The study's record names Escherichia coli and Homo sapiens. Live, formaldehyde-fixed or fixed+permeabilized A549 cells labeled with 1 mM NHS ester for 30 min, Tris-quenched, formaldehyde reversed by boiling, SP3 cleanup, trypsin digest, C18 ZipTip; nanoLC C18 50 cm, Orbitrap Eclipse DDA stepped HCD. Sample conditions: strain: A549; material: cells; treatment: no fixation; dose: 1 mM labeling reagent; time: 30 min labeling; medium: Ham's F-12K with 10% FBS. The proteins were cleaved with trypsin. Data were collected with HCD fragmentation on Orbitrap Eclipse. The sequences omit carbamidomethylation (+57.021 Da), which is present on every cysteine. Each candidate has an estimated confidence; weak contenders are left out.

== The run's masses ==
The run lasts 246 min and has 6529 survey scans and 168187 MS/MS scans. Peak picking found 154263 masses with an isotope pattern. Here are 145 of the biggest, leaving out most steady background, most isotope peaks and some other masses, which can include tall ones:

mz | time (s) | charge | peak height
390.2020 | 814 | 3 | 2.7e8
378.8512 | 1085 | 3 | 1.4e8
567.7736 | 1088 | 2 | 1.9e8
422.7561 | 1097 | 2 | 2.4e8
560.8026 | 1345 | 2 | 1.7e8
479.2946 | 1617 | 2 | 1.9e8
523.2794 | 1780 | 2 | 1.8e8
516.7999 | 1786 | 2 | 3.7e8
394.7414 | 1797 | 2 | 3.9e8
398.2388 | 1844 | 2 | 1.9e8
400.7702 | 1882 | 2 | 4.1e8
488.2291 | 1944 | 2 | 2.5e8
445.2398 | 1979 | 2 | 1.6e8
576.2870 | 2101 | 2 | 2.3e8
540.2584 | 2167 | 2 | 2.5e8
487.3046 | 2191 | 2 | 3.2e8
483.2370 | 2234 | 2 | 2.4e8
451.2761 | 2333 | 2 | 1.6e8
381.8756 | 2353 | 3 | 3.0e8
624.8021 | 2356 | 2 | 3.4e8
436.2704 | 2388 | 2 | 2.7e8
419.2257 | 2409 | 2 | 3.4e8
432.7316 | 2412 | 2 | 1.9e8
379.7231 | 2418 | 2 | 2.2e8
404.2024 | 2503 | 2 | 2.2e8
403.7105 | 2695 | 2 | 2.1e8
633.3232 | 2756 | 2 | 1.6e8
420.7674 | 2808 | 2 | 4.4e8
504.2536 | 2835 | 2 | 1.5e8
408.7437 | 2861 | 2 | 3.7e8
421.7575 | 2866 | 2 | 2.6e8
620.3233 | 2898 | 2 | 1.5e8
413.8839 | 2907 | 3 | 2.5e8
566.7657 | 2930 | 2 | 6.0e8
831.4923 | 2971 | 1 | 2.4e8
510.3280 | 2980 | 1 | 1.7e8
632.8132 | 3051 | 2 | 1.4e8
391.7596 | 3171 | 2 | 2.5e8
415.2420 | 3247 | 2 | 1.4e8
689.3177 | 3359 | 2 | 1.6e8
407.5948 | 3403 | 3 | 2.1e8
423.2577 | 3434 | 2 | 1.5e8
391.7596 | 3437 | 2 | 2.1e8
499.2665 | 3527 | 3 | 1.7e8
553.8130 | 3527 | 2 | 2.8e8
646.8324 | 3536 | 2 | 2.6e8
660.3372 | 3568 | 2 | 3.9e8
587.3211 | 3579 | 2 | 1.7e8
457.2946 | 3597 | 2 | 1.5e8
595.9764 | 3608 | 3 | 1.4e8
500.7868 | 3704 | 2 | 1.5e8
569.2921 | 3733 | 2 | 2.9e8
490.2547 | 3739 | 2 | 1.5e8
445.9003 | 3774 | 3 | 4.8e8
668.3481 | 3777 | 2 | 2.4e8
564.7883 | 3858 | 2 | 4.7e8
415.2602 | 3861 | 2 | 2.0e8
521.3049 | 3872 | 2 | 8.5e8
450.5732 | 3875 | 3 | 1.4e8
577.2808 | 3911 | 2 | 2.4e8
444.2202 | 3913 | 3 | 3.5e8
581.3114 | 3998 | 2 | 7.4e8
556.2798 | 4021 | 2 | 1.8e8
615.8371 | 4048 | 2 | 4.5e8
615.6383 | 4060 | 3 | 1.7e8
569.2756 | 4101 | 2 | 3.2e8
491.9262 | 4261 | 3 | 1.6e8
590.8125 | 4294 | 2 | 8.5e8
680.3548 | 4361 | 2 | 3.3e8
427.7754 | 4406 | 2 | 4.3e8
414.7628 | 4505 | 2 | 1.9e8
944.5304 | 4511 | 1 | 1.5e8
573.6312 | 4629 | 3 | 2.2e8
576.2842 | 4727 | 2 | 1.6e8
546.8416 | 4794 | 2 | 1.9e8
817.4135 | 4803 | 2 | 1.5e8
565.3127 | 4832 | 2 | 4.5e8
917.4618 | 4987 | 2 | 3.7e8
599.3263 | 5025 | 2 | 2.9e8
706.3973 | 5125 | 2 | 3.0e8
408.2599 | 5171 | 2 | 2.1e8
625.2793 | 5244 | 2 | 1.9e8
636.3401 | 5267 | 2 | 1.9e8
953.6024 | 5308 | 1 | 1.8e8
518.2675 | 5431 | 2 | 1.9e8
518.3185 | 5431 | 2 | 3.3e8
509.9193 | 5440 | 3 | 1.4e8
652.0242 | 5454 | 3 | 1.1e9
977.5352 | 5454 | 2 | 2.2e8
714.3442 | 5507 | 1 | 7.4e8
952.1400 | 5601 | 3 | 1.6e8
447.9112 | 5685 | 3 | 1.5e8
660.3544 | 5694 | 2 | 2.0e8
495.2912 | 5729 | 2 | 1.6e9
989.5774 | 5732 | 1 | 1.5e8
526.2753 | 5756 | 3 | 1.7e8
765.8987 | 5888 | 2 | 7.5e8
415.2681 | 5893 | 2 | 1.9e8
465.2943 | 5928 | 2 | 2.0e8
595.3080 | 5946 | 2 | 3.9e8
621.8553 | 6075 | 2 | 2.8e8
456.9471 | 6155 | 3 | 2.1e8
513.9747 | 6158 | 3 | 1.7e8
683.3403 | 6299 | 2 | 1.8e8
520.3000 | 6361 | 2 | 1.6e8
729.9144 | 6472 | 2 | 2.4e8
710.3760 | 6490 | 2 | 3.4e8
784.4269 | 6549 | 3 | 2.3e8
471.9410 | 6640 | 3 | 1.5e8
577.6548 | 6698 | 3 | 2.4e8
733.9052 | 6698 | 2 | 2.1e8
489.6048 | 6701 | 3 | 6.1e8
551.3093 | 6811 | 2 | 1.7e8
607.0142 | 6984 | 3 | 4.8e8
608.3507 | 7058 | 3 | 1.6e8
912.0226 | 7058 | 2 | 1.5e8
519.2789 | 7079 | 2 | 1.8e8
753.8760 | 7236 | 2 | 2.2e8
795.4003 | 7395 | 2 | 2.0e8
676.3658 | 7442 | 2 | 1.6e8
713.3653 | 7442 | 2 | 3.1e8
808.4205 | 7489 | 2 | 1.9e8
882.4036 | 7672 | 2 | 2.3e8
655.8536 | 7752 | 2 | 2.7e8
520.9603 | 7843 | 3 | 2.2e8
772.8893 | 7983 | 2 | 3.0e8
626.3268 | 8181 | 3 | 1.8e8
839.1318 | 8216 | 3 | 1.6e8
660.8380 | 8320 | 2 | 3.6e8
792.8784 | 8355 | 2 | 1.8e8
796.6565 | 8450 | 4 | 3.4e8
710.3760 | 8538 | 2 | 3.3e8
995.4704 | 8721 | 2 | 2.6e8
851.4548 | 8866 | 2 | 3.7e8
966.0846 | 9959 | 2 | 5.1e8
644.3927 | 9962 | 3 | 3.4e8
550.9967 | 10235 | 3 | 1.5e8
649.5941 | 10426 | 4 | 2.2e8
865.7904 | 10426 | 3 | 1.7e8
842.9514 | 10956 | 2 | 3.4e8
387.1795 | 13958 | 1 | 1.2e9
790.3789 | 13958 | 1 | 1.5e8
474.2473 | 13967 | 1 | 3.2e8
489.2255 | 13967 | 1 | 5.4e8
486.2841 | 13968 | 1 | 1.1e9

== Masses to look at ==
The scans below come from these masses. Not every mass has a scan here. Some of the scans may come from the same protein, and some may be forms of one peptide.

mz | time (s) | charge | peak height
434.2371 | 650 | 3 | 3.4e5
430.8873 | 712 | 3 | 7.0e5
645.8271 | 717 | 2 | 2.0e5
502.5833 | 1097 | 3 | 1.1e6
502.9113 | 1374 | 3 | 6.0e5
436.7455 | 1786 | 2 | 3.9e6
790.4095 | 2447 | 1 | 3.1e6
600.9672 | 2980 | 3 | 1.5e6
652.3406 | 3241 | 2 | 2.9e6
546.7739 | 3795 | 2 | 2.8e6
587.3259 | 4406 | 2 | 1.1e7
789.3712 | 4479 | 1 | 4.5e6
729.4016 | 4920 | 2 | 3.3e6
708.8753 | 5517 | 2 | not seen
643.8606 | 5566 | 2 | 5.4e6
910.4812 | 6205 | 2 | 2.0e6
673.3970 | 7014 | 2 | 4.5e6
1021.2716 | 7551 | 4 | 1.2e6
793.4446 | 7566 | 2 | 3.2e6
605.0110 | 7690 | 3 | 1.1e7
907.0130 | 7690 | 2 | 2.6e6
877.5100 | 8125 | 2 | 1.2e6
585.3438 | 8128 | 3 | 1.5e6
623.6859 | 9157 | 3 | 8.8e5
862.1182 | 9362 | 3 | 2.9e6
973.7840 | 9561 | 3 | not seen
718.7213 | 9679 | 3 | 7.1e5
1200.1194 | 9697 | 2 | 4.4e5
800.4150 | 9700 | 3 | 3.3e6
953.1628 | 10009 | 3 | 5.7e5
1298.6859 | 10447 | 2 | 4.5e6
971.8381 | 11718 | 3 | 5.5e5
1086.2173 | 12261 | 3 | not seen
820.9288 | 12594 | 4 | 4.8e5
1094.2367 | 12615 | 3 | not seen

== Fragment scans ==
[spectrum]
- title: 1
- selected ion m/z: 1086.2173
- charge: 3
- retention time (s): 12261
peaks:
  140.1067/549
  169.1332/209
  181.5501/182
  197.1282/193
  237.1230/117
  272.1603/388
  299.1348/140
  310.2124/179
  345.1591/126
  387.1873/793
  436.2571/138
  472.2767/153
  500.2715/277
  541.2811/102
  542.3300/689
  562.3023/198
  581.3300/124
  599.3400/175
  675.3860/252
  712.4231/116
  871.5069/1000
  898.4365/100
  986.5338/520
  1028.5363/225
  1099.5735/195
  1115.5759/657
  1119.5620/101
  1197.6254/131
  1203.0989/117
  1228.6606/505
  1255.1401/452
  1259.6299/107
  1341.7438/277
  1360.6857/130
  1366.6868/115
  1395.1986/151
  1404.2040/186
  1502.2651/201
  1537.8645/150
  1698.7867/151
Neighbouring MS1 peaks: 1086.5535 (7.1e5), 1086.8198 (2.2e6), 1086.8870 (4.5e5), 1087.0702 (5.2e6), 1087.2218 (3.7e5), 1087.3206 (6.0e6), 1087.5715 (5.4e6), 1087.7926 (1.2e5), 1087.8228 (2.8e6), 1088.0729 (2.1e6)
Fragment ions: y5 542.33 | y10 1028.54 | y11 1099.57 | y11-H2O++ 541.28
Top candidate: AASDELSK[Propionyl]TISPMVMDAK[Propionyl]AVAGNISDPGLQK (prob. 0.35)
From: Vinculin (VCL, P18206), if the peptide is right

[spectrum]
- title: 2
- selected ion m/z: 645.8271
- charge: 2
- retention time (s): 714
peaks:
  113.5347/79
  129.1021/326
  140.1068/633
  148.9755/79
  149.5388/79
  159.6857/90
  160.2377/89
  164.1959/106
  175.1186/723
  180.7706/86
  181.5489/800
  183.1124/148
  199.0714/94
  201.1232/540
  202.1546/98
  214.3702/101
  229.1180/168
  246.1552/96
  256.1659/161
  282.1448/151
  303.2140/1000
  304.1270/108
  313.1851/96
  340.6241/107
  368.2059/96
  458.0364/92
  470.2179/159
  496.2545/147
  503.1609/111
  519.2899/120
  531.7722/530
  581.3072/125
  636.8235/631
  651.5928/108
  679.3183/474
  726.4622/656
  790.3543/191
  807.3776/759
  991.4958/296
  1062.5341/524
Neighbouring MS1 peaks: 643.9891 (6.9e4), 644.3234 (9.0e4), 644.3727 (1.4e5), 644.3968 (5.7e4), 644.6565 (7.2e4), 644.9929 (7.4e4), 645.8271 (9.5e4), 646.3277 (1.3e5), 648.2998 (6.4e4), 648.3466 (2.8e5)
Fragment ions: y1 175.12 | y2 303.21 | y4 519.29 | y5 679.32 | y6 807.38 | y7 991.50 | y7++ 496.25 | y8 1062.53 | y8++ 531.77 | y9++ 581.31 | b2 229.12 | y6-NH3 790.35 | b3-H2O 282.14 | a2 201.12 | precursor-H2O++ 636.82 | int AK[Propionyl] 256.17 | int K[Propionyl]Q 313.19
Top candidate: EVAK[Propionyl]QCTDKR (prob. 0.90)
From: Vinculin (VCL, P18206)

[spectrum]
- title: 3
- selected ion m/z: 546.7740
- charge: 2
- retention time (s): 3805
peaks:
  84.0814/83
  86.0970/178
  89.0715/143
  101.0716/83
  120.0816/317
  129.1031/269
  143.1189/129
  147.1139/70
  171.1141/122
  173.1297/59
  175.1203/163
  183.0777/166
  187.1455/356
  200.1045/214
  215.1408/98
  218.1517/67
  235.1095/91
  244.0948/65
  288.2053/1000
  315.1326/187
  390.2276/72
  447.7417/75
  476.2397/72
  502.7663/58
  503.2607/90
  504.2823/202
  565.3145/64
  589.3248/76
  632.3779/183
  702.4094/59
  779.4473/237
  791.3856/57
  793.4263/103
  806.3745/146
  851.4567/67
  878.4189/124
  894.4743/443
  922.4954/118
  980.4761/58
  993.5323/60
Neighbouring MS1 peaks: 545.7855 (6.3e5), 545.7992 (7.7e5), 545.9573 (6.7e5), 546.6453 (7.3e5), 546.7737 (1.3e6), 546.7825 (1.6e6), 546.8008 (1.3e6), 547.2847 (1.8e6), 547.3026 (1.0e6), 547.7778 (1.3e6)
Fragment ions: y1 147.11 | y2 218.15 | y7 791.39 | y8 878.42 | b2 215.14 | y1-H2O 129.10 | a2 187.15 | imm K-NH3 84.08 | imm L/I 86.10
Top candidate: TISPMVMDAK (prob. 0.90)
From: Vinculin (VCL, P18206)

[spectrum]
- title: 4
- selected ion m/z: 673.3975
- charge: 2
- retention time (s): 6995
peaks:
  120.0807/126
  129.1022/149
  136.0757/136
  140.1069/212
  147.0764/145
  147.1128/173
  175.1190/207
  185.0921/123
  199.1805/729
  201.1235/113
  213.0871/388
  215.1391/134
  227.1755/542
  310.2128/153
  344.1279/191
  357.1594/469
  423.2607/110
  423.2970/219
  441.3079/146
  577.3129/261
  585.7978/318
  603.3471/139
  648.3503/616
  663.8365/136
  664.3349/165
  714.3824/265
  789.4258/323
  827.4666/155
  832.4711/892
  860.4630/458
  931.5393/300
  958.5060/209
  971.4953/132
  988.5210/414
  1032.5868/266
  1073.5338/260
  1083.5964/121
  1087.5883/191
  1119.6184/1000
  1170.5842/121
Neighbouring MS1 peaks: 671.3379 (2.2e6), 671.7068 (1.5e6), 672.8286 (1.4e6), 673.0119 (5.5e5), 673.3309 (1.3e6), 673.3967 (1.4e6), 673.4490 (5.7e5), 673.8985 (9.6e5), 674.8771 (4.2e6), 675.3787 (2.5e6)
Fragment ions: y1 175.12 | y5 577.31 | y6 648.35 | y7 832.47 | y8 931.54 | y9 1032.59 | y10 1119.62 | b2 227.18 | a2 199.18 | int LS 201.12
Top candidate: ILSTVK[Propionyl]ATMLGR (prob. 0.90)
From: Vinculin (VCL, P18206)

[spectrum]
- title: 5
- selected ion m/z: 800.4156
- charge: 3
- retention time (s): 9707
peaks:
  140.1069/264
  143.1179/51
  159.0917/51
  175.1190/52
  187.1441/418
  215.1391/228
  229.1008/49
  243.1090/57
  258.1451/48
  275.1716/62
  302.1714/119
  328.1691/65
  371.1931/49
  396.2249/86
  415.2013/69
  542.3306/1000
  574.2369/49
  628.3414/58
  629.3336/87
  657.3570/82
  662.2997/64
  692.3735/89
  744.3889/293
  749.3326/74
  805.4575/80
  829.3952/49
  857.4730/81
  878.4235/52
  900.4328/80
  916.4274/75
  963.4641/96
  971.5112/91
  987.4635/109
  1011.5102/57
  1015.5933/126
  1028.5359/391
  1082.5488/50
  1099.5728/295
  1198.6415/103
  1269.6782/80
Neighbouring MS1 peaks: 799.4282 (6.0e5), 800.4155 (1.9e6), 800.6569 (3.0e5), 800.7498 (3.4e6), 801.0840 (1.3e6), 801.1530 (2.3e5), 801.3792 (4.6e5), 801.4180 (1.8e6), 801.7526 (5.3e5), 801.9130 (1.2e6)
Fragment ions: y2 275.17 | y5 542.33 | y6 657.36 | y7 744.39 | y8 857.47 | y9 971.51 | y10 1028.54 | y11 1099.57 | y12 1198.64 | y13 1269.68 | b2 215.14 | b3 302.17 | b6 629.33 | y2-NH3 258.15 | y10-NH3 1011.51 | y11-NH3 1082.55 | a2 187.14 | int PM 229.10 | int AGN 243.11 | int PMV 328.17 | int DAK[Propionyl] 371.19 | int PGLQ 396.22 | int SPMV 415.20 | int PMVMD 574.24
Top candidate: TISPMVMDAK[Propionyl]AVAGNISDPGLQK (prob. 0.90)
From: Vinculin (VCL, P18206)

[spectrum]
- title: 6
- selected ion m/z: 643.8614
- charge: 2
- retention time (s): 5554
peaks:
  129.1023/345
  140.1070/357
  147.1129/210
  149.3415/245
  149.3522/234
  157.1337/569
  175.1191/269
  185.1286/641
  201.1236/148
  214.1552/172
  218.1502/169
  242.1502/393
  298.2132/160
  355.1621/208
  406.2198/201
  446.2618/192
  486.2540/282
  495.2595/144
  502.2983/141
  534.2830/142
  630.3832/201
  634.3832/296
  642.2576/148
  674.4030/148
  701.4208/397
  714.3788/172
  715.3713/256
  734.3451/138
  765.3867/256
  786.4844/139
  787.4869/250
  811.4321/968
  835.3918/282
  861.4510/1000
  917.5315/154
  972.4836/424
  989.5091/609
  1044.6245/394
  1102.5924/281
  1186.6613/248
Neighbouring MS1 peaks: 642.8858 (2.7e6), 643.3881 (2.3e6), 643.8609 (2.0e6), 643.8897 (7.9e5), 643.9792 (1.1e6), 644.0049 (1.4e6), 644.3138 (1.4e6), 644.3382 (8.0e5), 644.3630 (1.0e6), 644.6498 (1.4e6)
Fragment ions: y1 147.11 | y2 218.15 | y4 446.26 | y5 630.38 | y6 701.42 | y7 861.45 | y8 989.51 | y8++ 495.26 | y9 1102.59 | b2 185.13 | b3 298.21 | y1-H2O 129.10 | y2-NH3 201.12 | y8-NH3 972.48 | y8-H2O++ 486.25 | a2 157.13 | int IQ-CO 214.16 | int IQ 242.15
Top candidate: ALIQCAK[Propionyl]DIAK (prob. 0.90)
From: Vinculin (VCL, P18206)

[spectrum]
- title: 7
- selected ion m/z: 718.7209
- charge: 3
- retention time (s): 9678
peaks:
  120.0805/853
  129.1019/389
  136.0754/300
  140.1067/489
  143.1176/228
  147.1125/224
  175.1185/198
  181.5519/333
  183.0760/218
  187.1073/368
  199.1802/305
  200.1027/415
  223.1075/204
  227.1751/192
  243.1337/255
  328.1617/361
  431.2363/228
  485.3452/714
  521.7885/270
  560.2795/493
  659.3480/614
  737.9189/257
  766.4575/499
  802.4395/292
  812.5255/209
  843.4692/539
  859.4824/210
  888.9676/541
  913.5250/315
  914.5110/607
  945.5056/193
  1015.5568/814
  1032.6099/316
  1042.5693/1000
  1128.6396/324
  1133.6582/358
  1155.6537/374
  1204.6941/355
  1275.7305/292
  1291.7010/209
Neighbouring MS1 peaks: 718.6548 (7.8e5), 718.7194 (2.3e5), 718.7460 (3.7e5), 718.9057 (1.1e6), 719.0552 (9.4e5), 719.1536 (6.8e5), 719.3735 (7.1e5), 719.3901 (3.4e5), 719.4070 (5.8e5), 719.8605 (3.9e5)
Fragment ions: y1 175.12 | y4 431.24 | y5 560.28 | y6 659.35 | y7 843.47 | y8 914.51 | y9 1015.56 | y10 1128.64 | b2 200.10 | b3 328.16 | b2-NH3 183.08
Top candidate: AQQVSQGLDVLTAK[Propionyl]VENAAR (prob. 0.90)
From: Vinculin (VCL, P18206)

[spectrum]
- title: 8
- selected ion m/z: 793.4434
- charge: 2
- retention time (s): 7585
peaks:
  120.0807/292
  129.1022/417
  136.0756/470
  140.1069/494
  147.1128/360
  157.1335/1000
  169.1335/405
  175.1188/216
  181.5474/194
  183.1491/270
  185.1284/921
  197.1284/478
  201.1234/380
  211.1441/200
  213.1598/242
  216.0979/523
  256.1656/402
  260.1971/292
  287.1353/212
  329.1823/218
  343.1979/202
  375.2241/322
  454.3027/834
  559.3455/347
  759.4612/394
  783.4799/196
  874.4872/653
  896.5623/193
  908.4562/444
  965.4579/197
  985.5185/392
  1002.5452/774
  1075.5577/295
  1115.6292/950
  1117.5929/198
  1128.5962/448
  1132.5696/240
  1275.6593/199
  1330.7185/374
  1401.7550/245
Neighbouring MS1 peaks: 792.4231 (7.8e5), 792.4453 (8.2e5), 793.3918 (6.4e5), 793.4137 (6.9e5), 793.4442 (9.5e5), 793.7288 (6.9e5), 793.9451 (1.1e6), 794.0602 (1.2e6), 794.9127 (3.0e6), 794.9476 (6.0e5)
Fragment ions: y1 147.11 | y2 260.20 | y3 375.22 | y4 559.35 | y6 759.46 | y7 874.49 | y8 1002.55 | y9 1115.63 | y11 1330.72 | y12 1401.76 | b2 185.13 | b3 256.17 | b4 343.20 | y1-H2O 129.10 | y8-NH3 985.52 | a2 157.13 | int SL 201.12 | int SQ 216.10 | int ASQ 287.14 | int SQL 329.18
Top candidate: ALASQLQDSLK[Propionyl]DLK (prob. 0.90)
From: Vinculin (VCL, P18206)

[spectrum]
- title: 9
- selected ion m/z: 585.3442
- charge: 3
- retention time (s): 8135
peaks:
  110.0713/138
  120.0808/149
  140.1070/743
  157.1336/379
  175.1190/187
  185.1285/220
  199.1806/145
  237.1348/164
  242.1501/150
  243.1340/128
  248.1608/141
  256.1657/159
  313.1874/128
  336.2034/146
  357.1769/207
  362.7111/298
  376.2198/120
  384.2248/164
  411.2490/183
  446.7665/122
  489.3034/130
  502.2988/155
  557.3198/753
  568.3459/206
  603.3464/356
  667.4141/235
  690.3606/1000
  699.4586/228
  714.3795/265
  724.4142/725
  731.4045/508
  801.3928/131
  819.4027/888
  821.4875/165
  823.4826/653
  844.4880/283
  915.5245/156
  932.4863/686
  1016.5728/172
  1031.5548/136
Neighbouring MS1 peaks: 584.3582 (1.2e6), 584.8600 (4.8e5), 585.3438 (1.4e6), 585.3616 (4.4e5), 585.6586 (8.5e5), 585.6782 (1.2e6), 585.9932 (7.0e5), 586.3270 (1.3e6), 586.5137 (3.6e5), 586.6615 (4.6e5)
Fragment ions: y2 248.16 | y3 376.22 | y4 489.30 | y5 603.35 | y6 731.40 | y7 844.49 | y8 915.52 | y9 1016.57 | b2 185.13 | b3 256.17 | b5 568.35 | b6 667.41 | y6-NH3 714.38 | b8-H2O 821.49 | b8-H2O++ 411.25 | b9-H2O++ 446.77 | a2 157.13 | int ALQ 313.19 | int AK[Propionyl]Q 384.22
Top candidate: ALAK[Propionyl]QVATALQNLQTK (prob. 0.90)
From: Vinculin (VCL, P18206)

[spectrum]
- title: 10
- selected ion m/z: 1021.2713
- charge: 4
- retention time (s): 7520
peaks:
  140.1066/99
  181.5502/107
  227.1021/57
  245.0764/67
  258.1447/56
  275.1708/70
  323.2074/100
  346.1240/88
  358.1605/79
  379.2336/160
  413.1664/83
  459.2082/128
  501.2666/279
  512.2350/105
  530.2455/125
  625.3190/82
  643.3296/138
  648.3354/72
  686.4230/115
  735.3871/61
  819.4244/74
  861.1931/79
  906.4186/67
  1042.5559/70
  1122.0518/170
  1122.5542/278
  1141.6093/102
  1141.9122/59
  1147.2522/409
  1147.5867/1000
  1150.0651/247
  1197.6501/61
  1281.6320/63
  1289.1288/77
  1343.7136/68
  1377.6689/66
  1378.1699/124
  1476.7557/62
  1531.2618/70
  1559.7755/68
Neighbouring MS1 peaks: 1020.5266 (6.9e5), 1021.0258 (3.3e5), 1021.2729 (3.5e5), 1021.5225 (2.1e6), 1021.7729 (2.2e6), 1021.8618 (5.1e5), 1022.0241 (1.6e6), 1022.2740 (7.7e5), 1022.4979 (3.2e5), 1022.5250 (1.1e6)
Fragment ions: y2 275.17 | y4 501.27 | y5 648.34 | y7 906.42 | y19++ 1122.05 | y24++ 1377.67 | y27++ 1531.26 | y30+++ 1147.25 | b4 459.21 | b6 643.33 | y2-NH3 258.14 | b6-H2O 625.32 | b8-H2O 819.42 | b11-H2O 1197.65 | int TDE 346.12 | int DEL 358.16 | int PPK[Propionyl] 379.23 | int PEGE 413.17 | int PEGEV 512.24 | int PPK[Propionyl]PPL 686.42 | y19++ iso1 1122.55 | y30+++ iso1 1147.59 | y24++ iso1 1378.17
Top candidate: LTDELAPPK[Propionyl]PPLPEGEVPPPRPPPPEEKDEEFPEQK (prob. 0.35)
From: Vinculin (VCL, P18206), if the peptide is right

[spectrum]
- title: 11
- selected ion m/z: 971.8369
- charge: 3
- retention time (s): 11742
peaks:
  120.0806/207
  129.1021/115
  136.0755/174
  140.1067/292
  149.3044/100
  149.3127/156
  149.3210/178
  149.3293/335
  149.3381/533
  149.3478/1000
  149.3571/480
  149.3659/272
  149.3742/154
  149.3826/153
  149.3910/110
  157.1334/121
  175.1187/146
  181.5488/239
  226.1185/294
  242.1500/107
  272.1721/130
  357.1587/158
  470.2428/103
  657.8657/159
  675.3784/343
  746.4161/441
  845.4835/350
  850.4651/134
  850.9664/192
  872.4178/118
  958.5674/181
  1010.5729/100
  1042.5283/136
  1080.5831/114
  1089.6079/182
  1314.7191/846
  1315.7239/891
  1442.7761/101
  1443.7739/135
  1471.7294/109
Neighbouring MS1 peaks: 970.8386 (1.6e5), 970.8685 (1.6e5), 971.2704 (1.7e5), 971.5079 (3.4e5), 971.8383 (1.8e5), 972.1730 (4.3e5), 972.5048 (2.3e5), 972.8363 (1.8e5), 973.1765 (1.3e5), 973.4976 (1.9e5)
Fragment ions: y1 175.12 | y7 675.38 | y8 746.42 | y9 845.48 | y10 958.57 | y11 1089.61 | y13 1314.72 | y13++ 657.87 | y14 1442.78 | b6 872.42 | b8 1042.53 | b12 1471.73 | int PQM 357.16 | int PQML 470.24 | y13 iso1 1315.72 | y14 iso1 1443.77
Top candidate: DLDK[Propionyl]CK[Propionyl]VAMANIQPQMLVAGATSIAR (prob. 0.40)
From: Vinculin (VCL, P18206), if the peptide is right

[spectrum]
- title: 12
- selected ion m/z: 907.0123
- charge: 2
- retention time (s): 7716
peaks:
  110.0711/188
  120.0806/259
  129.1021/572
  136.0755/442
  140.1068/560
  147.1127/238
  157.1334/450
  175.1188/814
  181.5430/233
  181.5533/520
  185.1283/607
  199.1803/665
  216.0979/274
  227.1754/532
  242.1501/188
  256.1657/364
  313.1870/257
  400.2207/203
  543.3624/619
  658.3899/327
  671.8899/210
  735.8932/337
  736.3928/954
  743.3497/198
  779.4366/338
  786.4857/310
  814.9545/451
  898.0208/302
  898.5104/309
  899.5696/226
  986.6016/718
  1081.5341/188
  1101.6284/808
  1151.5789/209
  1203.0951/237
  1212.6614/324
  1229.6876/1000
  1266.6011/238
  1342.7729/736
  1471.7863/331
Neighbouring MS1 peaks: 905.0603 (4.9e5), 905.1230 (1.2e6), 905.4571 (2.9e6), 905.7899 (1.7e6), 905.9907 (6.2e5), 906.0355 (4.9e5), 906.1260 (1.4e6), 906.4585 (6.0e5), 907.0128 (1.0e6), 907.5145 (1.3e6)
Compared with scan 8, the neutral mass is about 227.14 Da heavier. Shared peaks include that scan's b2 and b3. Moved by the same mass: scan 8's y4 to 786.49 (y6 here), y6 to 986.60 (y8 here), y7 to 1101.63 (y9 here), y8 to 1229.69 (y10 here), y9 to 1342.77 (y11 here).
Fragment ions: y1 175.12 | y4 543.36 | y5 658.39 | y6 786.49 | y7 899.57 | y8 986.60 | y9 1101.63 | y10 1229.69 | y11 1342.77 | y11++ 671.89 | y13++ 779.44 | y14++ 814.95 | b2 185.13 | b3 256.17 | y10-NH3 1212.66 | a2 157.13 | int SQ 216.10 | int QL 242.15 | int LASQ 400.22
Top candidate: ALASQLQDSLKDLK[Propionyl]AR (prob. 0.90)
From: Vinculin (VCL, P18206)

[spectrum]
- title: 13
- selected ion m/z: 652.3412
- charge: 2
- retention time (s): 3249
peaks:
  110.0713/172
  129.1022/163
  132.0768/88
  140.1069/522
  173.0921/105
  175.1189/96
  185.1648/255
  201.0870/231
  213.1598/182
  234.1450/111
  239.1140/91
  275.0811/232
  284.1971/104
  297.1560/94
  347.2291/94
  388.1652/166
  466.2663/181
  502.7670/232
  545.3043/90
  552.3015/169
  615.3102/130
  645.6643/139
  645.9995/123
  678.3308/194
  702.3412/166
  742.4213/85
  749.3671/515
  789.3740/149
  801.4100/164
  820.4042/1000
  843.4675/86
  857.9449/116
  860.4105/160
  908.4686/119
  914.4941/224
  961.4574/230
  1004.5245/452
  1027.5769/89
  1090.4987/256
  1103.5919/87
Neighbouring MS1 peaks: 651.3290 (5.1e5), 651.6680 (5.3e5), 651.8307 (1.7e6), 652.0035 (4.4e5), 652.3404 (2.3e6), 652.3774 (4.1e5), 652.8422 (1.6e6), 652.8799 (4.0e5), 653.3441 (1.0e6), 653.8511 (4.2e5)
Fragment ions: y2 234.15 | y3 347.23 | y6 678.33 | y7 749.37 | y8 820.40 | y9 1004.52 | y9++ 502.77 | y10 1103.59 | y10++ 552.30 | b2 201.09 | y1-H2O 129.10 | b4-H2O 466.27 | a2 173.09 | int VK[Propionyl] 284.20
Top candidate: EAVK[Propionyl]AASDELSK (prob. 0.90)
From: Vinculin (VCL, P18206)

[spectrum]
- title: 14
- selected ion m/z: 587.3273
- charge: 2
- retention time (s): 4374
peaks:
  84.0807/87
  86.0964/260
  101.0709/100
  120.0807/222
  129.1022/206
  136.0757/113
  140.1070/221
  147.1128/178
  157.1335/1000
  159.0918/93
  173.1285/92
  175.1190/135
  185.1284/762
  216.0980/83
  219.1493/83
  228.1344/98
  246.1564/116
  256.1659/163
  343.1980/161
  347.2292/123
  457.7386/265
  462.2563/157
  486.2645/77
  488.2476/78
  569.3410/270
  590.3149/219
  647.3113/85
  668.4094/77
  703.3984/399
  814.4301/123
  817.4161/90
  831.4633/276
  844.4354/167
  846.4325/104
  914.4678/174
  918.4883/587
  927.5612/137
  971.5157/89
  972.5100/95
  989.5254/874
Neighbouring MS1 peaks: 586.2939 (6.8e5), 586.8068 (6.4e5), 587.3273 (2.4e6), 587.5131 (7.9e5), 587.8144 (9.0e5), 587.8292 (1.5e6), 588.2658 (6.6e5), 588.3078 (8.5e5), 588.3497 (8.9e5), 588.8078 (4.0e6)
Relative to scan 8, this peptide measures about 412.23 Da lighter. Shared peaks include that scan's b2, b3, b4 and y1. Shifted by that mass: that scan's y6 to 347.23 (y3 here), y7 to 462.26 (y4 here), y8 to 590.31 (y5 here), y9 to 703.40 (y6 here), y11 to 918.49 (y8 here).
Fragment ions: y1 147.11 | y3 347.23 | y4 462.26 | y5 590.31 | y6 703.40 | y7 831.46 | y8 918.49 | y9 989.53 | b2 185.13 | b3 256.17 | b4 343.20 | y1-H2O 129.10 | y7-NH3 814.43 | y9-H2O 971.52 | y9-H2O++ 486.26 | a2 157.13 | int SQ 216.10 | imm K-NH3 84.08 | imm L/I 86.10 | imm Q 101.07
Top candidate: ALASQLQDSLK (prob. 0.99)
From: Vinculin (VCL, P18206)

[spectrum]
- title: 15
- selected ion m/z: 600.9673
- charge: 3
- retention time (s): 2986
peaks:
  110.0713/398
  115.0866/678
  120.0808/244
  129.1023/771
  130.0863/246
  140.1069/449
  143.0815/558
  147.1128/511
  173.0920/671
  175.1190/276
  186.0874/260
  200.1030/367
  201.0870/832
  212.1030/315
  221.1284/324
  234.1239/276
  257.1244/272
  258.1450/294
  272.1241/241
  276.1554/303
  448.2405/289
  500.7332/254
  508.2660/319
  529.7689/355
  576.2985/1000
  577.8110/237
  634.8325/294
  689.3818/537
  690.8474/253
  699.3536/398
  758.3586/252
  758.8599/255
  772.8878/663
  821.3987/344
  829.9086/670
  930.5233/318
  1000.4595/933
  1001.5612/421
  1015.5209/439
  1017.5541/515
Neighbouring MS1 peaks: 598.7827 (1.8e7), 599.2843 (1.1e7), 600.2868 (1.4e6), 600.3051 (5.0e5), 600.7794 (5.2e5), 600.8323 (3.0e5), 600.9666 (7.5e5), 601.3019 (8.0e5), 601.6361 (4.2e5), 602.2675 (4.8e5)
Fragment ions: y1 147.11 | y2 276.16 | y4 448.24 | y6 576.30 | y7 689.38 | y9 930.52 | y10 1017.55 | y11++ 577.81 | y12++ 634.83 | y13++ 699.35 | y14++ 772.89 | y15++ 829.91 | b2 143.08 | b3 257.12 | y1-H2O 129.10 | y1-NH3 130.09 | y2-H2O 258.15 | y13-NH3++ 690.85 | y15-NH3++ 821.40 | a2 115.09 | int AT 173.09 | int AN 186.09 | int AE 201.09 | imm H 110.07 | imm F 120.08
Top candidate: AANFENHSGK[Propionyl]LGATAEK (prob. 0.85)
From: Vinculin (VCL, P18206)

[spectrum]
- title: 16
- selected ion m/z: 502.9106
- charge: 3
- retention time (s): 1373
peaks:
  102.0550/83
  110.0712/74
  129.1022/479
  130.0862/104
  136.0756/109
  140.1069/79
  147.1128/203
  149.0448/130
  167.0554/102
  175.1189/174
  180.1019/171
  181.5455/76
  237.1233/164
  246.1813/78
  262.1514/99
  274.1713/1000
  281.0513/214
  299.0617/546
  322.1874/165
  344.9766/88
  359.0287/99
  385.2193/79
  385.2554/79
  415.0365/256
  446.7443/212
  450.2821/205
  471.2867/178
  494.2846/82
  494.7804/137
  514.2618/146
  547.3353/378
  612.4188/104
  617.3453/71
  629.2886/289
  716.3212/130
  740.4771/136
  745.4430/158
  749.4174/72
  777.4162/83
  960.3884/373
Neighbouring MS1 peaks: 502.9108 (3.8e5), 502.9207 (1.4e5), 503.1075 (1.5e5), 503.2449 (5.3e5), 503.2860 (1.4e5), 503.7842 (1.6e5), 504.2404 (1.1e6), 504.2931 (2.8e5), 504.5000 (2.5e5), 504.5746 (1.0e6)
Fragment ions: y1 175.12 | y2 322.19 | y3 450.28 | y4 547.34 | y4++ 274.17 | b3 385.22 | b4 514.26 | b5 629.29 | b6 716.32 | b8 960.39 | imm E 102.06
Top candidate: REVEN[Deamidated]SEDPKFR (prob. 0.99)
From: Vinculin (VCL, P18206)

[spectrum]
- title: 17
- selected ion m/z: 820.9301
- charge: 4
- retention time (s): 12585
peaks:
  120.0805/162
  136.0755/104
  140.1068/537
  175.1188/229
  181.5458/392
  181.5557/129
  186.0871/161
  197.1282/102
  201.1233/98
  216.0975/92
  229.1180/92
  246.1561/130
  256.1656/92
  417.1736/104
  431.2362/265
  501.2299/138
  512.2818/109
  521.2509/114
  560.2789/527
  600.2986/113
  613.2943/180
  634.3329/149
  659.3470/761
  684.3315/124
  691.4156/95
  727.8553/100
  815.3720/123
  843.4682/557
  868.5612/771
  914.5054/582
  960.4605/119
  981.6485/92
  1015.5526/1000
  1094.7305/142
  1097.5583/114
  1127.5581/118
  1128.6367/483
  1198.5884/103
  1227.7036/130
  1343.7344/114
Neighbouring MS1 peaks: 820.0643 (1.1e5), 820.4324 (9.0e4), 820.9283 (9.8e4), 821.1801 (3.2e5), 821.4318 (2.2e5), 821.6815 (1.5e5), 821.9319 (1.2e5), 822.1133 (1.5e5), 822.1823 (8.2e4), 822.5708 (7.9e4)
Relative to scan 7, the neutral mass is about 1126.55 Da heavier. Shared peaks include scan 7's y1, y4, y5, y6, y7, y8, y9 and y10.
Fragment ions: y1 175.12 | y2 246.16 | y4 431.24 | y5 560.28 | y6 659.35 | y7 843.47 | y8 914.51 | y9 1015.55 | y10 1128.64 | y11 1227.70 | b2 186.09 | b5 417.17 | b7 613.29 | b8 684.33 | b9 815.37 | b11 1127.56 | b12 1198.59 | b14++ 727.86 | int PV 197.13 | int LD-CO 201.12 | int SQ 216.10 | int LD 229.12 | int K[Propionyl]A 256.17 | int QK[Propionyl]AQ 512.28
Top candidate: GQGSSPVAMQK[Propionyl]AQQVSQGLDVLTAK[Propionyl]VENAAR (prob. 0.90)
From: Vinculin (VCL, P18206)

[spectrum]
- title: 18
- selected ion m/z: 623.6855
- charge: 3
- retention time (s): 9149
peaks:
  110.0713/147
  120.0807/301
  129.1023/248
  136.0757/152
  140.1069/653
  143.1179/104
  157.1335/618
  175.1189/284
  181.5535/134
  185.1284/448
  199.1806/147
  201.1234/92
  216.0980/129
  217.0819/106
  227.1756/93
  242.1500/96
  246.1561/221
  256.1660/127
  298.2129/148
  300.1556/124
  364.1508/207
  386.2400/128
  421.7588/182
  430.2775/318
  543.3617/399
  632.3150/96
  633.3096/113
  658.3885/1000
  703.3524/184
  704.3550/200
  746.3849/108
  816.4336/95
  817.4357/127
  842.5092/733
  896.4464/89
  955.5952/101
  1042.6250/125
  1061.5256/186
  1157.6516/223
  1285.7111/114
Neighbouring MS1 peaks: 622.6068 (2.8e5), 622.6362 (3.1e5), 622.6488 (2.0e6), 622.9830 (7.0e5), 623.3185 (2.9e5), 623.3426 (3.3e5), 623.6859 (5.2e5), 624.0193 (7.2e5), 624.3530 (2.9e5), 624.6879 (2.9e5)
Against scan 12, the neutral mass is about 56.02 Da heavier. Recurring here: that scan's b2, b3, y1, y4 and y5. Moved by the same mass: that scan's y6 to 842.51, y7 to 955.60, y8 to 1042.63, y9 to 1157.65, y10 to 1285.71.
Fragment ions: y1 175.12 | y2 246.16 | y3 430.28 | y4 543.36 | y5 658.39 | y6 842.51 | y6++ 421.76 | y7 955.60 | y8 1042.63 | y9 1157.65 | y10 1285.71 | b2 185.13 | b3 256.17 | b9-H2O 896.45 | a2 157.13 | int SL 201.12 | int SQ 216.10 | int QL 242.15 | int LK[Propionyl] 298.21 | int K[Propionyl]D 300.16
Top candidate: ALASQLQDSLK[Propionyl]DLK[Propionyl]AR (prob. 0.90)
From: Vinculin (VCL, P18206)

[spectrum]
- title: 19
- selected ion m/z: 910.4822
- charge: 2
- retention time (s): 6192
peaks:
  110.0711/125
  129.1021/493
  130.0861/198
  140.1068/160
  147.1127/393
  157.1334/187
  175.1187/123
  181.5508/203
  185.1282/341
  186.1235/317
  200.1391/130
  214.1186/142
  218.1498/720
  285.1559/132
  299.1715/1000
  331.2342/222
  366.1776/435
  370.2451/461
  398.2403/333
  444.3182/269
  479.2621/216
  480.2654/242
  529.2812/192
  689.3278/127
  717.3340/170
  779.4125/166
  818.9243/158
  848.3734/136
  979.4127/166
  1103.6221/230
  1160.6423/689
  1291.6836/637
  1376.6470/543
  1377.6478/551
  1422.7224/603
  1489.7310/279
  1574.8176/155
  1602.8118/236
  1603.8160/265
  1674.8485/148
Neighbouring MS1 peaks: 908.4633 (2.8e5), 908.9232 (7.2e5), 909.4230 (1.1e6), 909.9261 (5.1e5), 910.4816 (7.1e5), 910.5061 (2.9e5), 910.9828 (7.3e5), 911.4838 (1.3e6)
Fragment ions: y1 147.11 | y2 218.15 | y3 331.23 | y4 444.32 | y9 1103.62 | y10 1160.64 | y11 1291.68 | y12 1422.72 | b2 185.13 | b3 299.17 | b4 398.24 | b5 529.28 | b12 1376.65 | b13 1489.73 | b14 1602.81 | y1-H2O 129.10 | y1-NH3 130.09 | y2-H2O 200.14 | a2 157.13 | a4 370.25 | a14 1574.82 | int NV-CO 186.12 | int NV 214.12 | int ANV 285.16 | b12 iso1 1377.65 | b14 iso1 1603.82
Top candidate: LANVMMGPYRQDLLAK (prob. 0.99)
From: Vinculin (VCL, P18206)

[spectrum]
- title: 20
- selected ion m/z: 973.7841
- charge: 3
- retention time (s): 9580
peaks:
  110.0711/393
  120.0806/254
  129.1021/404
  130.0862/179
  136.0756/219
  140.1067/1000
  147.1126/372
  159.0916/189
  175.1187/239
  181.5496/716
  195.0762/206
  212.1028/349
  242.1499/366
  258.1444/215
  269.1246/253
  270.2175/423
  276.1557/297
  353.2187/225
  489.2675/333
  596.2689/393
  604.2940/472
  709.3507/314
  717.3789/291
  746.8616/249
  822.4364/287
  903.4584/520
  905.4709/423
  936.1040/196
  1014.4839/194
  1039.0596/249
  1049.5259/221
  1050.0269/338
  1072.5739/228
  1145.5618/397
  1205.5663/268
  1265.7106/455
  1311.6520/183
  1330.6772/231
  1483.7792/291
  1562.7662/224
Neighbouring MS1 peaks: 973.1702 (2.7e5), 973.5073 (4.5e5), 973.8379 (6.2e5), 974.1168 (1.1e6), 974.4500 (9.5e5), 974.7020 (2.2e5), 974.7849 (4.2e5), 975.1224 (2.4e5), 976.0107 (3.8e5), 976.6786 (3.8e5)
Fragment ions: y1 147.11 | y2 276.16 | y4 489.27 | y5 604.29 | y6 717.38 | y7 903.46 | y9 1145.56 | b2 212.10 | b3 269.12 | y1-H2O 129.10 | y1-NH3 130.09 | y2-H2O 258.14 | y8-NH3 1014.48 | b2-NH3 195.08 | imm H 110.07 | imm F 120.08 | imm Y 136.08 | imm W 159.09
Top candidate: NPGNQAAYEHFETMK[Propionyl]NQWIDNVEK (prob. 0.35)
From: Vinculin (VCL, P18206), if the peptide is right

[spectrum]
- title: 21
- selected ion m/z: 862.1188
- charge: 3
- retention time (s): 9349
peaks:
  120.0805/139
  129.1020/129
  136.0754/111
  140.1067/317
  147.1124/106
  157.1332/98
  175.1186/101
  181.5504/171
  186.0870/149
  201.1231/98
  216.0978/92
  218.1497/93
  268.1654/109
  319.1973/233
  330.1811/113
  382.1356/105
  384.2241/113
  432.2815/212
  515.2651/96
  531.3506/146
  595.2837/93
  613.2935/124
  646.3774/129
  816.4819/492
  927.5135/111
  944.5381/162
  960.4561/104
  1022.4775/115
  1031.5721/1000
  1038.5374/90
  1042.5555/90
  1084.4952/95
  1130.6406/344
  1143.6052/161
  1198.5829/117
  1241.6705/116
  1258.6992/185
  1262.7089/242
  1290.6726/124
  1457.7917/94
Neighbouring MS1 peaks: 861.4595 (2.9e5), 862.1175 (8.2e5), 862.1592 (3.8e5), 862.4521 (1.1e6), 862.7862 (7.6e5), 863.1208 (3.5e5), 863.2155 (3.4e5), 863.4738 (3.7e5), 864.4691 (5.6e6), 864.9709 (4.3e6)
Relative to scan 17, this peptide measures about 696.36 Da lighter. Recurring here: scan 17's b2, b7 and b12. Moved by the same mass: that scan's y7 to 147.11 (y1 here), y8 to 218.15 (y2 here), y9 to 319.20 (y3 here), y10 to 432.28 (y4 here), y11 to 531.35 (y5 here).
Fragment ions: y1 147.11 | y2 218.15 | y3 319.20 | y4 432.28 | y5 531.35 | y6 646.38 | y8 816.48 | y9 944.54 | y10 1031.57 | y11 1130.64 | y12 1258.70 | y14 1457.79 | b2 186.09 | b7 613.29 | b12 1198.58 | y1-H2O 129.10 | y2-NH3 201.12 | y9-NH3 927.51 | y12-NH3 1241.67 | b7-H2O 595.28 | int SQ 216.10 | int PVA 268.17 | int QK[Propionyl]A 384.22 | int AMQK[Propionyl] 515.27
Top candidate: GQGSSPVAMQK[Propionyl]AQQVSQGLDVLTAK (prob. 0.90)
From: Vinculin (VCL, P18206)

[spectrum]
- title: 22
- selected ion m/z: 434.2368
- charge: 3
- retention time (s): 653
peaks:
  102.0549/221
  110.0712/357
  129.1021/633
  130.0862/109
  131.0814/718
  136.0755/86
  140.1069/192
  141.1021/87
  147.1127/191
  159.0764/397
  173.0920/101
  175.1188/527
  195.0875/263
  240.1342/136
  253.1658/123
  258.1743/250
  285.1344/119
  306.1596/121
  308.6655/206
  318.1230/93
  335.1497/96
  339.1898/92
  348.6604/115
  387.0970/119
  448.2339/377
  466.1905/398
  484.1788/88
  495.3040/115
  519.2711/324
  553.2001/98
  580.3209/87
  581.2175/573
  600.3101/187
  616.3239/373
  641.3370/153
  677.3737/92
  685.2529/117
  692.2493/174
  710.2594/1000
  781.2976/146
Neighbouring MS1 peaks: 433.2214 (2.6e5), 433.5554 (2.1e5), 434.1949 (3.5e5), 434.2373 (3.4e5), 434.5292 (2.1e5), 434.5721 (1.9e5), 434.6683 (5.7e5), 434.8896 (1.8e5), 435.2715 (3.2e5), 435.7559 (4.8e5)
Fragment ions: y1 175.12 | y4++ 258.17 | y8+++ 339.19 | imm E 102.05
Top candidate: REELEEIARR (prob. 0.60)
From: Voltage-gated potassium channel regulatory subunit KCNF1 (KCNF1, Q9H3M0), if the peptide is right
Apparently also in the isolation window: GHSSDSNPAICR, charge 3, m/z 434.19; its peaks: b2 195.09 | y2 335.15 | y3 448.23 | b5 484.18 | y4 519.27 | y5 616.32 | b7 685.25

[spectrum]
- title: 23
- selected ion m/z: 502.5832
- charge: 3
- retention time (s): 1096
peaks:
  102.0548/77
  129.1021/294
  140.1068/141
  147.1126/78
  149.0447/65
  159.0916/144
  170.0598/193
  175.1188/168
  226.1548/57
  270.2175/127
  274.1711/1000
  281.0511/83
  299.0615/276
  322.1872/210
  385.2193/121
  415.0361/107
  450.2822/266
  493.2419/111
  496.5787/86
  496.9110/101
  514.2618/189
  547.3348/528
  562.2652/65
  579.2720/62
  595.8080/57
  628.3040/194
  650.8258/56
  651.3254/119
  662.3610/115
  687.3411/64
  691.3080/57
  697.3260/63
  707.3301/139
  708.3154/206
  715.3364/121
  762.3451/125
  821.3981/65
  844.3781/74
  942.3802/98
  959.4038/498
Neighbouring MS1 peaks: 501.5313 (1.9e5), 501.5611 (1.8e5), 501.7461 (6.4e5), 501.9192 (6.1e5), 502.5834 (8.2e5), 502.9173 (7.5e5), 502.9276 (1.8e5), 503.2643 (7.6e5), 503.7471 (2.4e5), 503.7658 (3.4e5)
Relative to scan 16, this peptide measures about 0.98 Da lighter. The peaks in common include that scan's b3, b4, y1, y2, y3, y4 and y4++. Moved by the same mass: scan 16's b5 to 628.30, b6 to 715.34, b8 to 959.40.
Fragment ions: y1 175.12 | y2 322.19 | y3 450.28 | y4 547.33 | y4++ 274.17 | y5 662.36 | b3 385.22 | b4 514.26 | b5 628.30 | b6 715.34 | b7 844.38 | b8 959.40 | b6-H2O 697.33 | b8-NH3 942.38 | a6 687.34 | precursor-H2O+++ 496.58 | precursor-NH3+++ 496.91 | int PK 226.15 | imm E 102.05
Top candidate: REVENSEDPKFR (prob. 0.99)
From: Vinculin (VCL, P18206)

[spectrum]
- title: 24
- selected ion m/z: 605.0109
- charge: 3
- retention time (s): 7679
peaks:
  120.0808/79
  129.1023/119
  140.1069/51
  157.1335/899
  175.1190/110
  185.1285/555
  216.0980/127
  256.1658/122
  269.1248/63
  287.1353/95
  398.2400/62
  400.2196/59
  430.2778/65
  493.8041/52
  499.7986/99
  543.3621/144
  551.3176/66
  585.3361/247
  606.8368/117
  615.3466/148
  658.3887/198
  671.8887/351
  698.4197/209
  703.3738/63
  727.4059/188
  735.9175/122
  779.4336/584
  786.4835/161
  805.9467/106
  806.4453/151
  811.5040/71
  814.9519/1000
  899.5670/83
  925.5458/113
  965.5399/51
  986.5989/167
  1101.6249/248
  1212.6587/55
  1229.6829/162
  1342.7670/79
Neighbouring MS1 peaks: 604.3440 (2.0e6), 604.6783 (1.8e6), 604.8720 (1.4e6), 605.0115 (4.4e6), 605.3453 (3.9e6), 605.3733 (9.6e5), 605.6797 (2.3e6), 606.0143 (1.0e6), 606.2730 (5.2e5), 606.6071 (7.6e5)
The same neutral mass as scan 12, in a different charge state. Shared peaks include that scan's y7, y8, y9, y10, y11, y11++, y13++ and y14++.
Fragment ions: y1 175.12 | y3 430.28 | y4 543.36 | y5 658.39 | y6 786.48 | y7 899.57 | y8 986.60 | y8++ 493.80 | y9 1101.62 | y9++ 551.32 | y10 1229.68 | y10++ 615.35 | y11 1342.77 | y11++ 671.89 | y12++ 735.92 | y13++ 779.43 | y14++ 814.95 | b2 185.13 | b3 256.17 | y10-NH3 1212.66 | y10-NH3++ 606.84 | y12-NH3++ 727.41 | y14-H2O++ 805.95 | y14-NH3++ 806.45 | a2 157.13 | int SQ 216.10 | int ASQ-H2O 269.12 | int ASQ 287.14 | int LASQ 400.22
Top candidate: ALASQLQDSLKDLK[Propionyl]AR (prob. 0.85)
From: Vinculin (VCL, P18206)

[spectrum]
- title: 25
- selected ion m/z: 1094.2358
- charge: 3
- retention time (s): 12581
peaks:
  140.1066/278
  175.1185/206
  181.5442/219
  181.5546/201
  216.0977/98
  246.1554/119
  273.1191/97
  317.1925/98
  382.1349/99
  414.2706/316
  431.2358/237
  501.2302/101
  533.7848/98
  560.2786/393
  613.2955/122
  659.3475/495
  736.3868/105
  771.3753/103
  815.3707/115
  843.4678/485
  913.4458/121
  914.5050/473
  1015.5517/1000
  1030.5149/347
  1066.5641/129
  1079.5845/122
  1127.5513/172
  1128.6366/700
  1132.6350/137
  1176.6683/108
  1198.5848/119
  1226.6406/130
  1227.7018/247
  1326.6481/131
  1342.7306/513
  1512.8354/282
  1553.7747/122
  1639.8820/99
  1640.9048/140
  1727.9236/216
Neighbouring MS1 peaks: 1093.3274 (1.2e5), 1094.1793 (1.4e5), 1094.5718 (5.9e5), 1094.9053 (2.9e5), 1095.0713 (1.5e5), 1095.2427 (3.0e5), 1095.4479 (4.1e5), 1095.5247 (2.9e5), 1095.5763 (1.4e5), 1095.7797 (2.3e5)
Same neutral mass as scan 17, at another charge and at about the same time. Shared peaks include scan 17's y4, y5, y6, y7, y8, y9, y10 and y11.
Fragment ions: y1 175.12 | y2 246.16 | y3 317.19 | y4 431.24 | y5 560.28 | y6 659.35 | y7 843.47 | y8 914.51 | y9 1015.55 | y10 1128.64 | y11 1227.70 | y12 1342.73 | y14 1512.84 | y15 1640.90 | y16 1727.92 | b7 613.30 | b9 815.37 | b11 1127.55 | b12 1198.58 | b13 1326.65 | b15 1553.77 | b18++ 913.45 | int SQ 216.10 | int QGS 273.12
Top candidate: GQGSSPVAMQK[Propionyl]AQQVSQGLDVLTAK[Propionyl]VENAAR (prob. 0.90)
From: Vinculin (VCL, P18206)

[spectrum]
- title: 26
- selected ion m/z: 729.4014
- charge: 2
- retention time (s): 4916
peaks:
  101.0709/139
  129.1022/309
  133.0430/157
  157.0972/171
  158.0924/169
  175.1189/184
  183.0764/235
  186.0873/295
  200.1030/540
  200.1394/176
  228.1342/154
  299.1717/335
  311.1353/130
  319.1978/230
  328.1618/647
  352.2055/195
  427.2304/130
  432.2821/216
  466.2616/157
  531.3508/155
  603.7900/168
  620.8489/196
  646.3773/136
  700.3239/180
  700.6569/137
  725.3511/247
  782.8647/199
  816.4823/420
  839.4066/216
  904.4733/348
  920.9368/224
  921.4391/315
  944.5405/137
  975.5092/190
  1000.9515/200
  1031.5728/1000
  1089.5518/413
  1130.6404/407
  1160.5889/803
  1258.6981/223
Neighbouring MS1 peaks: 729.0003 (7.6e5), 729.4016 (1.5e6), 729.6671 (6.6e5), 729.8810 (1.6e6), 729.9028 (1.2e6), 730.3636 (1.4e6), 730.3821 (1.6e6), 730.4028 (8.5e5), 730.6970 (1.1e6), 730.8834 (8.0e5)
Relative to scan 7, the neutral mass is about 696.35 Da lighter. Recurring here: scan 7's b2 and b3. Moved by the same mass: that scan's y9 to 319.20 (y3 here), y10 to 432.28 (y4 here).
Fragment ions: y3 319.20 | y4 432.28 | y5 531.35 | y6 646.38 | y8 816.48 | y9 944.54 | y10 1031.57 | y11 1130.64 | y12 1258.70 | b2 200.10 | b3 328.16 | b4 427.23 | y1-H2O 129.10 | y2-H2O 200.14 | y12-H2O++ 620.85 | b2-NH3 183.08 | b3-NH3 311.14 | int QV 228.13 | imm Q 101.07
Top candidate: AQQVSQGLDVLTAK (prob. 0.99)
From: Vinculin (VCL, P18206)
Apparently also in the isolation window: NAIANASTLAEVER, charge 2, m/z 729.88; its peaks: y1 175.12 | b2 186.09 | b3 299.17 | y8 904.47 | y9 975.51 | y10 1089.55 | y11 1160.59

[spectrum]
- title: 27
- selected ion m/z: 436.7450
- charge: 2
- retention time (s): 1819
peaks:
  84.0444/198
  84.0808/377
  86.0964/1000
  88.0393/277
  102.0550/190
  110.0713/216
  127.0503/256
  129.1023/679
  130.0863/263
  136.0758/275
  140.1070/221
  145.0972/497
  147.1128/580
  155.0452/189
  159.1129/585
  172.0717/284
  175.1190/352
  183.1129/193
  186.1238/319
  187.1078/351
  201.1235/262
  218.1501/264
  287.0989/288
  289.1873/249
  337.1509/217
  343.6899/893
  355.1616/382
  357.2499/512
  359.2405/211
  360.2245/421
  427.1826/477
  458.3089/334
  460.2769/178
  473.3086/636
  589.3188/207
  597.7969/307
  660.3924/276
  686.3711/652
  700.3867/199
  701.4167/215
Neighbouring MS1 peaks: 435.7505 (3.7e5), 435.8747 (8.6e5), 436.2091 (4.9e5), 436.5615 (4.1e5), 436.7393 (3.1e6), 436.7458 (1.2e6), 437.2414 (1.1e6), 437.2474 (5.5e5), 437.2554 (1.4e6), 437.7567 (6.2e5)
Fragment ions: y1 147.11 | y2 218.15 | y3 289.19 | y4 360.22 | y5 473.31 | y7 701.42 | b2 172.07 | b3 287.10 | y1-H2O 129.10 | y1-NH3 130.09 | y2-NH3 201.12 | b2-NH3 155.05 | imm K-NH3 84.08 | imm L/I 86.10 | imm D 88.04
Top candidate: GNDIIAAAK (prob. 0.99)
From: Vinculin (VCL, P18206)

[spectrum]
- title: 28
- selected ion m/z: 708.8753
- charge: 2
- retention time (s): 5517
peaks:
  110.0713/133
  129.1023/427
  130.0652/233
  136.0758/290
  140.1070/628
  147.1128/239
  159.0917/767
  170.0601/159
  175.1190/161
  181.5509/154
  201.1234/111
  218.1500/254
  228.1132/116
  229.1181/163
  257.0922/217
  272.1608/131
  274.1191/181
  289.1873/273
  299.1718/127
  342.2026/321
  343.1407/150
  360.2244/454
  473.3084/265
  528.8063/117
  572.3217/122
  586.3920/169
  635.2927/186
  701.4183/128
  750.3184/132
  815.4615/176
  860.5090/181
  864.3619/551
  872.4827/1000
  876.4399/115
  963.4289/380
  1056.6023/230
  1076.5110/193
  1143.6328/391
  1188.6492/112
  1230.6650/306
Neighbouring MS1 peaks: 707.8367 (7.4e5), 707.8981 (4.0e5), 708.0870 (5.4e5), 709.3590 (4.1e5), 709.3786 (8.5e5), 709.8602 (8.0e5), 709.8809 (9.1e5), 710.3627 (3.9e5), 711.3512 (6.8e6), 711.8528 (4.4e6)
Against scan 27, this peptide measures about 544.26 Da heavier. Recurring here: that scan's y1, y2, y3, y4, y5 and y7.
Fragment ions: y1 147.11 | y2 218.15 | y3 289.19 | y4 360.22 | y5 473.31 | y6 586.39 | y7 701.42 | y8 815.46 | y9 872.48 | y10 1056.60 | y10++ 528.81 | y11 1143.63 | y11++ 572.32 | y12 1230.67 | b2 274.12 | y1-H2O 129.10 | y2-NH3 201.12 | y3-NH3 272.16 | b3-H2O 343.14 | int DI 229.12 | int DII 342.20 | imm W 159.09
Top candidate: WSSK[Propionyl]GNDIIAAAK (prob. 0.90)
From: Vinculin (VCL, P18206)

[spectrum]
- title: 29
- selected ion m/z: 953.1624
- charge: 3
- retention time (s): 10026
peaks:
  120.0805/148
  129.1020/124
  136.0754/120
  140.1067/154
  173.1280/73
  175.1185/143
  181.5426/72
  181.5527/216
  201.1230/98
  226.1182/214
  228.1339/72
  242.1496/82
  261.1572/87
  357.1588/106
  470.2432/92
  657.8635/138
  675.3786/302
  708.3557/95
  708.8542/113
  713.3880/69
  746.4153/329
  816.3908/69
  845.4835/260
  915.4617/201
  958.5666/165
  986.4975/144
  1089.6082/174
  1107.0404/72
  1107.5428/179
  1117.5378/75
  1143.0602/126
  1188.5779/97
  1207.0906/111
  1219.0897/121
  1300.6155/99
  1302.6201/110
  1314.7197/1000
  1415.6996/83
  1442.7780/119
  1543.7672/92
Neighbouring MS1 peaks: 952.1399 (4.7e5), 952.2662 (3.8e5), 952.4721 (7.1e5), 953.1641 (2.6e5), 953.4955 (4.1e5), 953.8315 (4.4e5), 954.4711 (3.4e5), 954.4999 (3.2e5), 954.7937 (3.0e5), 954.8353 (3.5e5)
Fragment ions: y1 175.12 | y7 675.38 | y8 746.42 | y9 845.48 | y10 958.57 | y11 1089.61 | y13 1314.72 | y13++ 657.86 | y14 1442.78 | b6 816.39 | b7 915.46 | b8 986.50 | b9 1117.54 | b10 1188.58 | b11 1302.62 | b12 1415.70 | b12++ 708.36 | b13 1543.77 | a2 201.12 | int QP 226.12 | int NI 228.13 | int IQ 242.15 | int PQM 357.16 | int PQML 470.24 | b12++ iso1 708.85
Top candidate: DLDKCK[Propionyl]VAMANIQPQMLVAGATSIAR (prob. 0.60); or DLDK[Propionyl]CKVAMANIQPQMLVAGATSIAR (prob. 0.30)
From: Vinculin (VCL, P18206)

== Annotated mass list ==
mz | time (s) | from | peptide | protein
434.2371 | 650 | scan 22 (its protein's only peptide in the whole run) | REELEEIARR (uncertain) | KCNF1, if the peptide is right (rests on one peptide)
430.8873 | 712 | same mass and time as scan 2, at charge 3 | EVAK[Propionyl]QCTDKR | VCL
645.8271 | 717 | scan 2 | EVAK[Propionyl]QCTDKR | VCL
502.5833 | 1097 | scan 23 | REVENSEDPKFR | VCL
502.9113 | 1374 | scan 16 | REVEN[Deamidated]SEDPKFR | VCL
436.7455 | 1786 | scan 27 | GNDIIAAAK | VCL
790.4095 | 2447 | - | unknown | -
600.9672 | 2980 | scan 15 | AANFENHSGK[Propionyl]LGATAEK | VCL
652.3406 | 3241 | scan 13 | EAVK[Propionyl]AASDELSK | VCL
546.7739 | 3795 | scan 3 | TISPMVMDAK | VCL
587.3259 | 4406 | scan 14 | ALASQLQDSLK | VCL
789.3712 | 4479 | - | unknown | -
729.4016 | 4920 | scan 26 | AQQVSQGLDVLTAK | VCL
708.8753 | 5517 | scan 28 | WSSK[Propionyl]GNDIIAAAK | VCL
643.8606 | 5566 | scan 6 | ALIQCAK[Propionyl]DIAK | VCL
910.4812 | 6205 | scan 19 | LANVMMGPYRQDLLAK | VCL
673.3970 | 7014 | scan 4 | ILSTVK[Propionyl]ATMLGR | VCL
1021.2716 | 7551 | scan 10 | LTDELAPPK[Propionyl]PPLPEGEVPPPRPPPPEEKDEEFPEQK (only a guess) | VCL, if the peptide is right
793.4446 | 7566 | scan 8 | ALASQLQDSLK[Propionyl]DLK | VCL
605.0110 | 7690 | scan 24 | ALASQLQDSLKDLK[Propionyl]AR | VCL
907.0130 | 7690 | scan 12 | ALASQLQDSLKDLK[Propionyl]AR | VCL
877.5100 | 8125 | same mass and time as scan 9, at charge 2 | ALAK[Propionyl]QVATALQNLQTK | VCL
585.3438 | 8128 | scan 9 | ALAK[Propionyl]QVATALQNLQTK | VCL
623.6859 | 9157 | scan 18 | ALASQLQDSLK[Propionyl]DLK[Propionyl]AR | VCL
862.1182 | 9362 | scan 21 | GQGSSPVAMQK[Propionyl]AQQVSQGLDVLTAK | VCL
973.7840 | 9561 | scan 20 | NPGNQAAYEHFETMK[Propionyl]NQWIDNVEK (only a guess) | VCL, if the peptide is right
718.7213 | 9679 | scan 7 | AQQVSQGLDVLTAK[Propionyl]VENAAR | VCL
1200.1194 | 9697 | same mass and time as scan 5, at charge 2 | TISPMVMDAK[Propionyl]AVAGNISDPGLQK | VCL
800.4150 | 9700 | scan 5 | TISPMVMDAK[Propionyl]AVAGNISDPGLQK | VCL
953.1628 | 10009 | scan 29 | DLDKCK[Propionyl]VAMANIQPQMLVAGATSIAR (site uncertain) | VCL
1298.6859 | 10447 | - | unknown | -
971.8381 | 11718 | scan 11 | DLDK[Propionyl]CK[Propionyl]VAMANIQPQMLVAGATSIAR (only a guess) | VCL, if the peptide is right
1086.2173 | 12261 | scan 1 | AASDELSK[Propionyl]TISPMVMDAK[Propionyl]AVAGNISDPGLQK (only a guess) | VCL, if the peptide is right
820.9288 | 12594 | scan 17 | GQGSSPVAMQK[Propionyl]AQQVSQGLDVLTAK[Propionyl]VENAAR | VCL
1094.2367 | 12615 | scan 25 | GQGSSPVAMQK[Propionyl]AQQVSQGLDVLTAK[Propionyl]VENAAR | VCL

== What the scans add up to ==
- Scans 2, 3, 4, 5, 6, 7, 8, 9, 12, 13, 14, 15, 16, 17, 18, 19, 21, 23, 24, 25, 26, 27, 28 and 29: 20 peptides of Vinculin (VCL, P18206). These scans cover residues 342-372, 461-476, 529-544, 571-586, 630-646, 733-758, 769-815, 980-992, 1014-1024, 1035-1044 and 1065-1076 of its 1134 residues. Scans 1, 10, 11 and 20 may belong here too.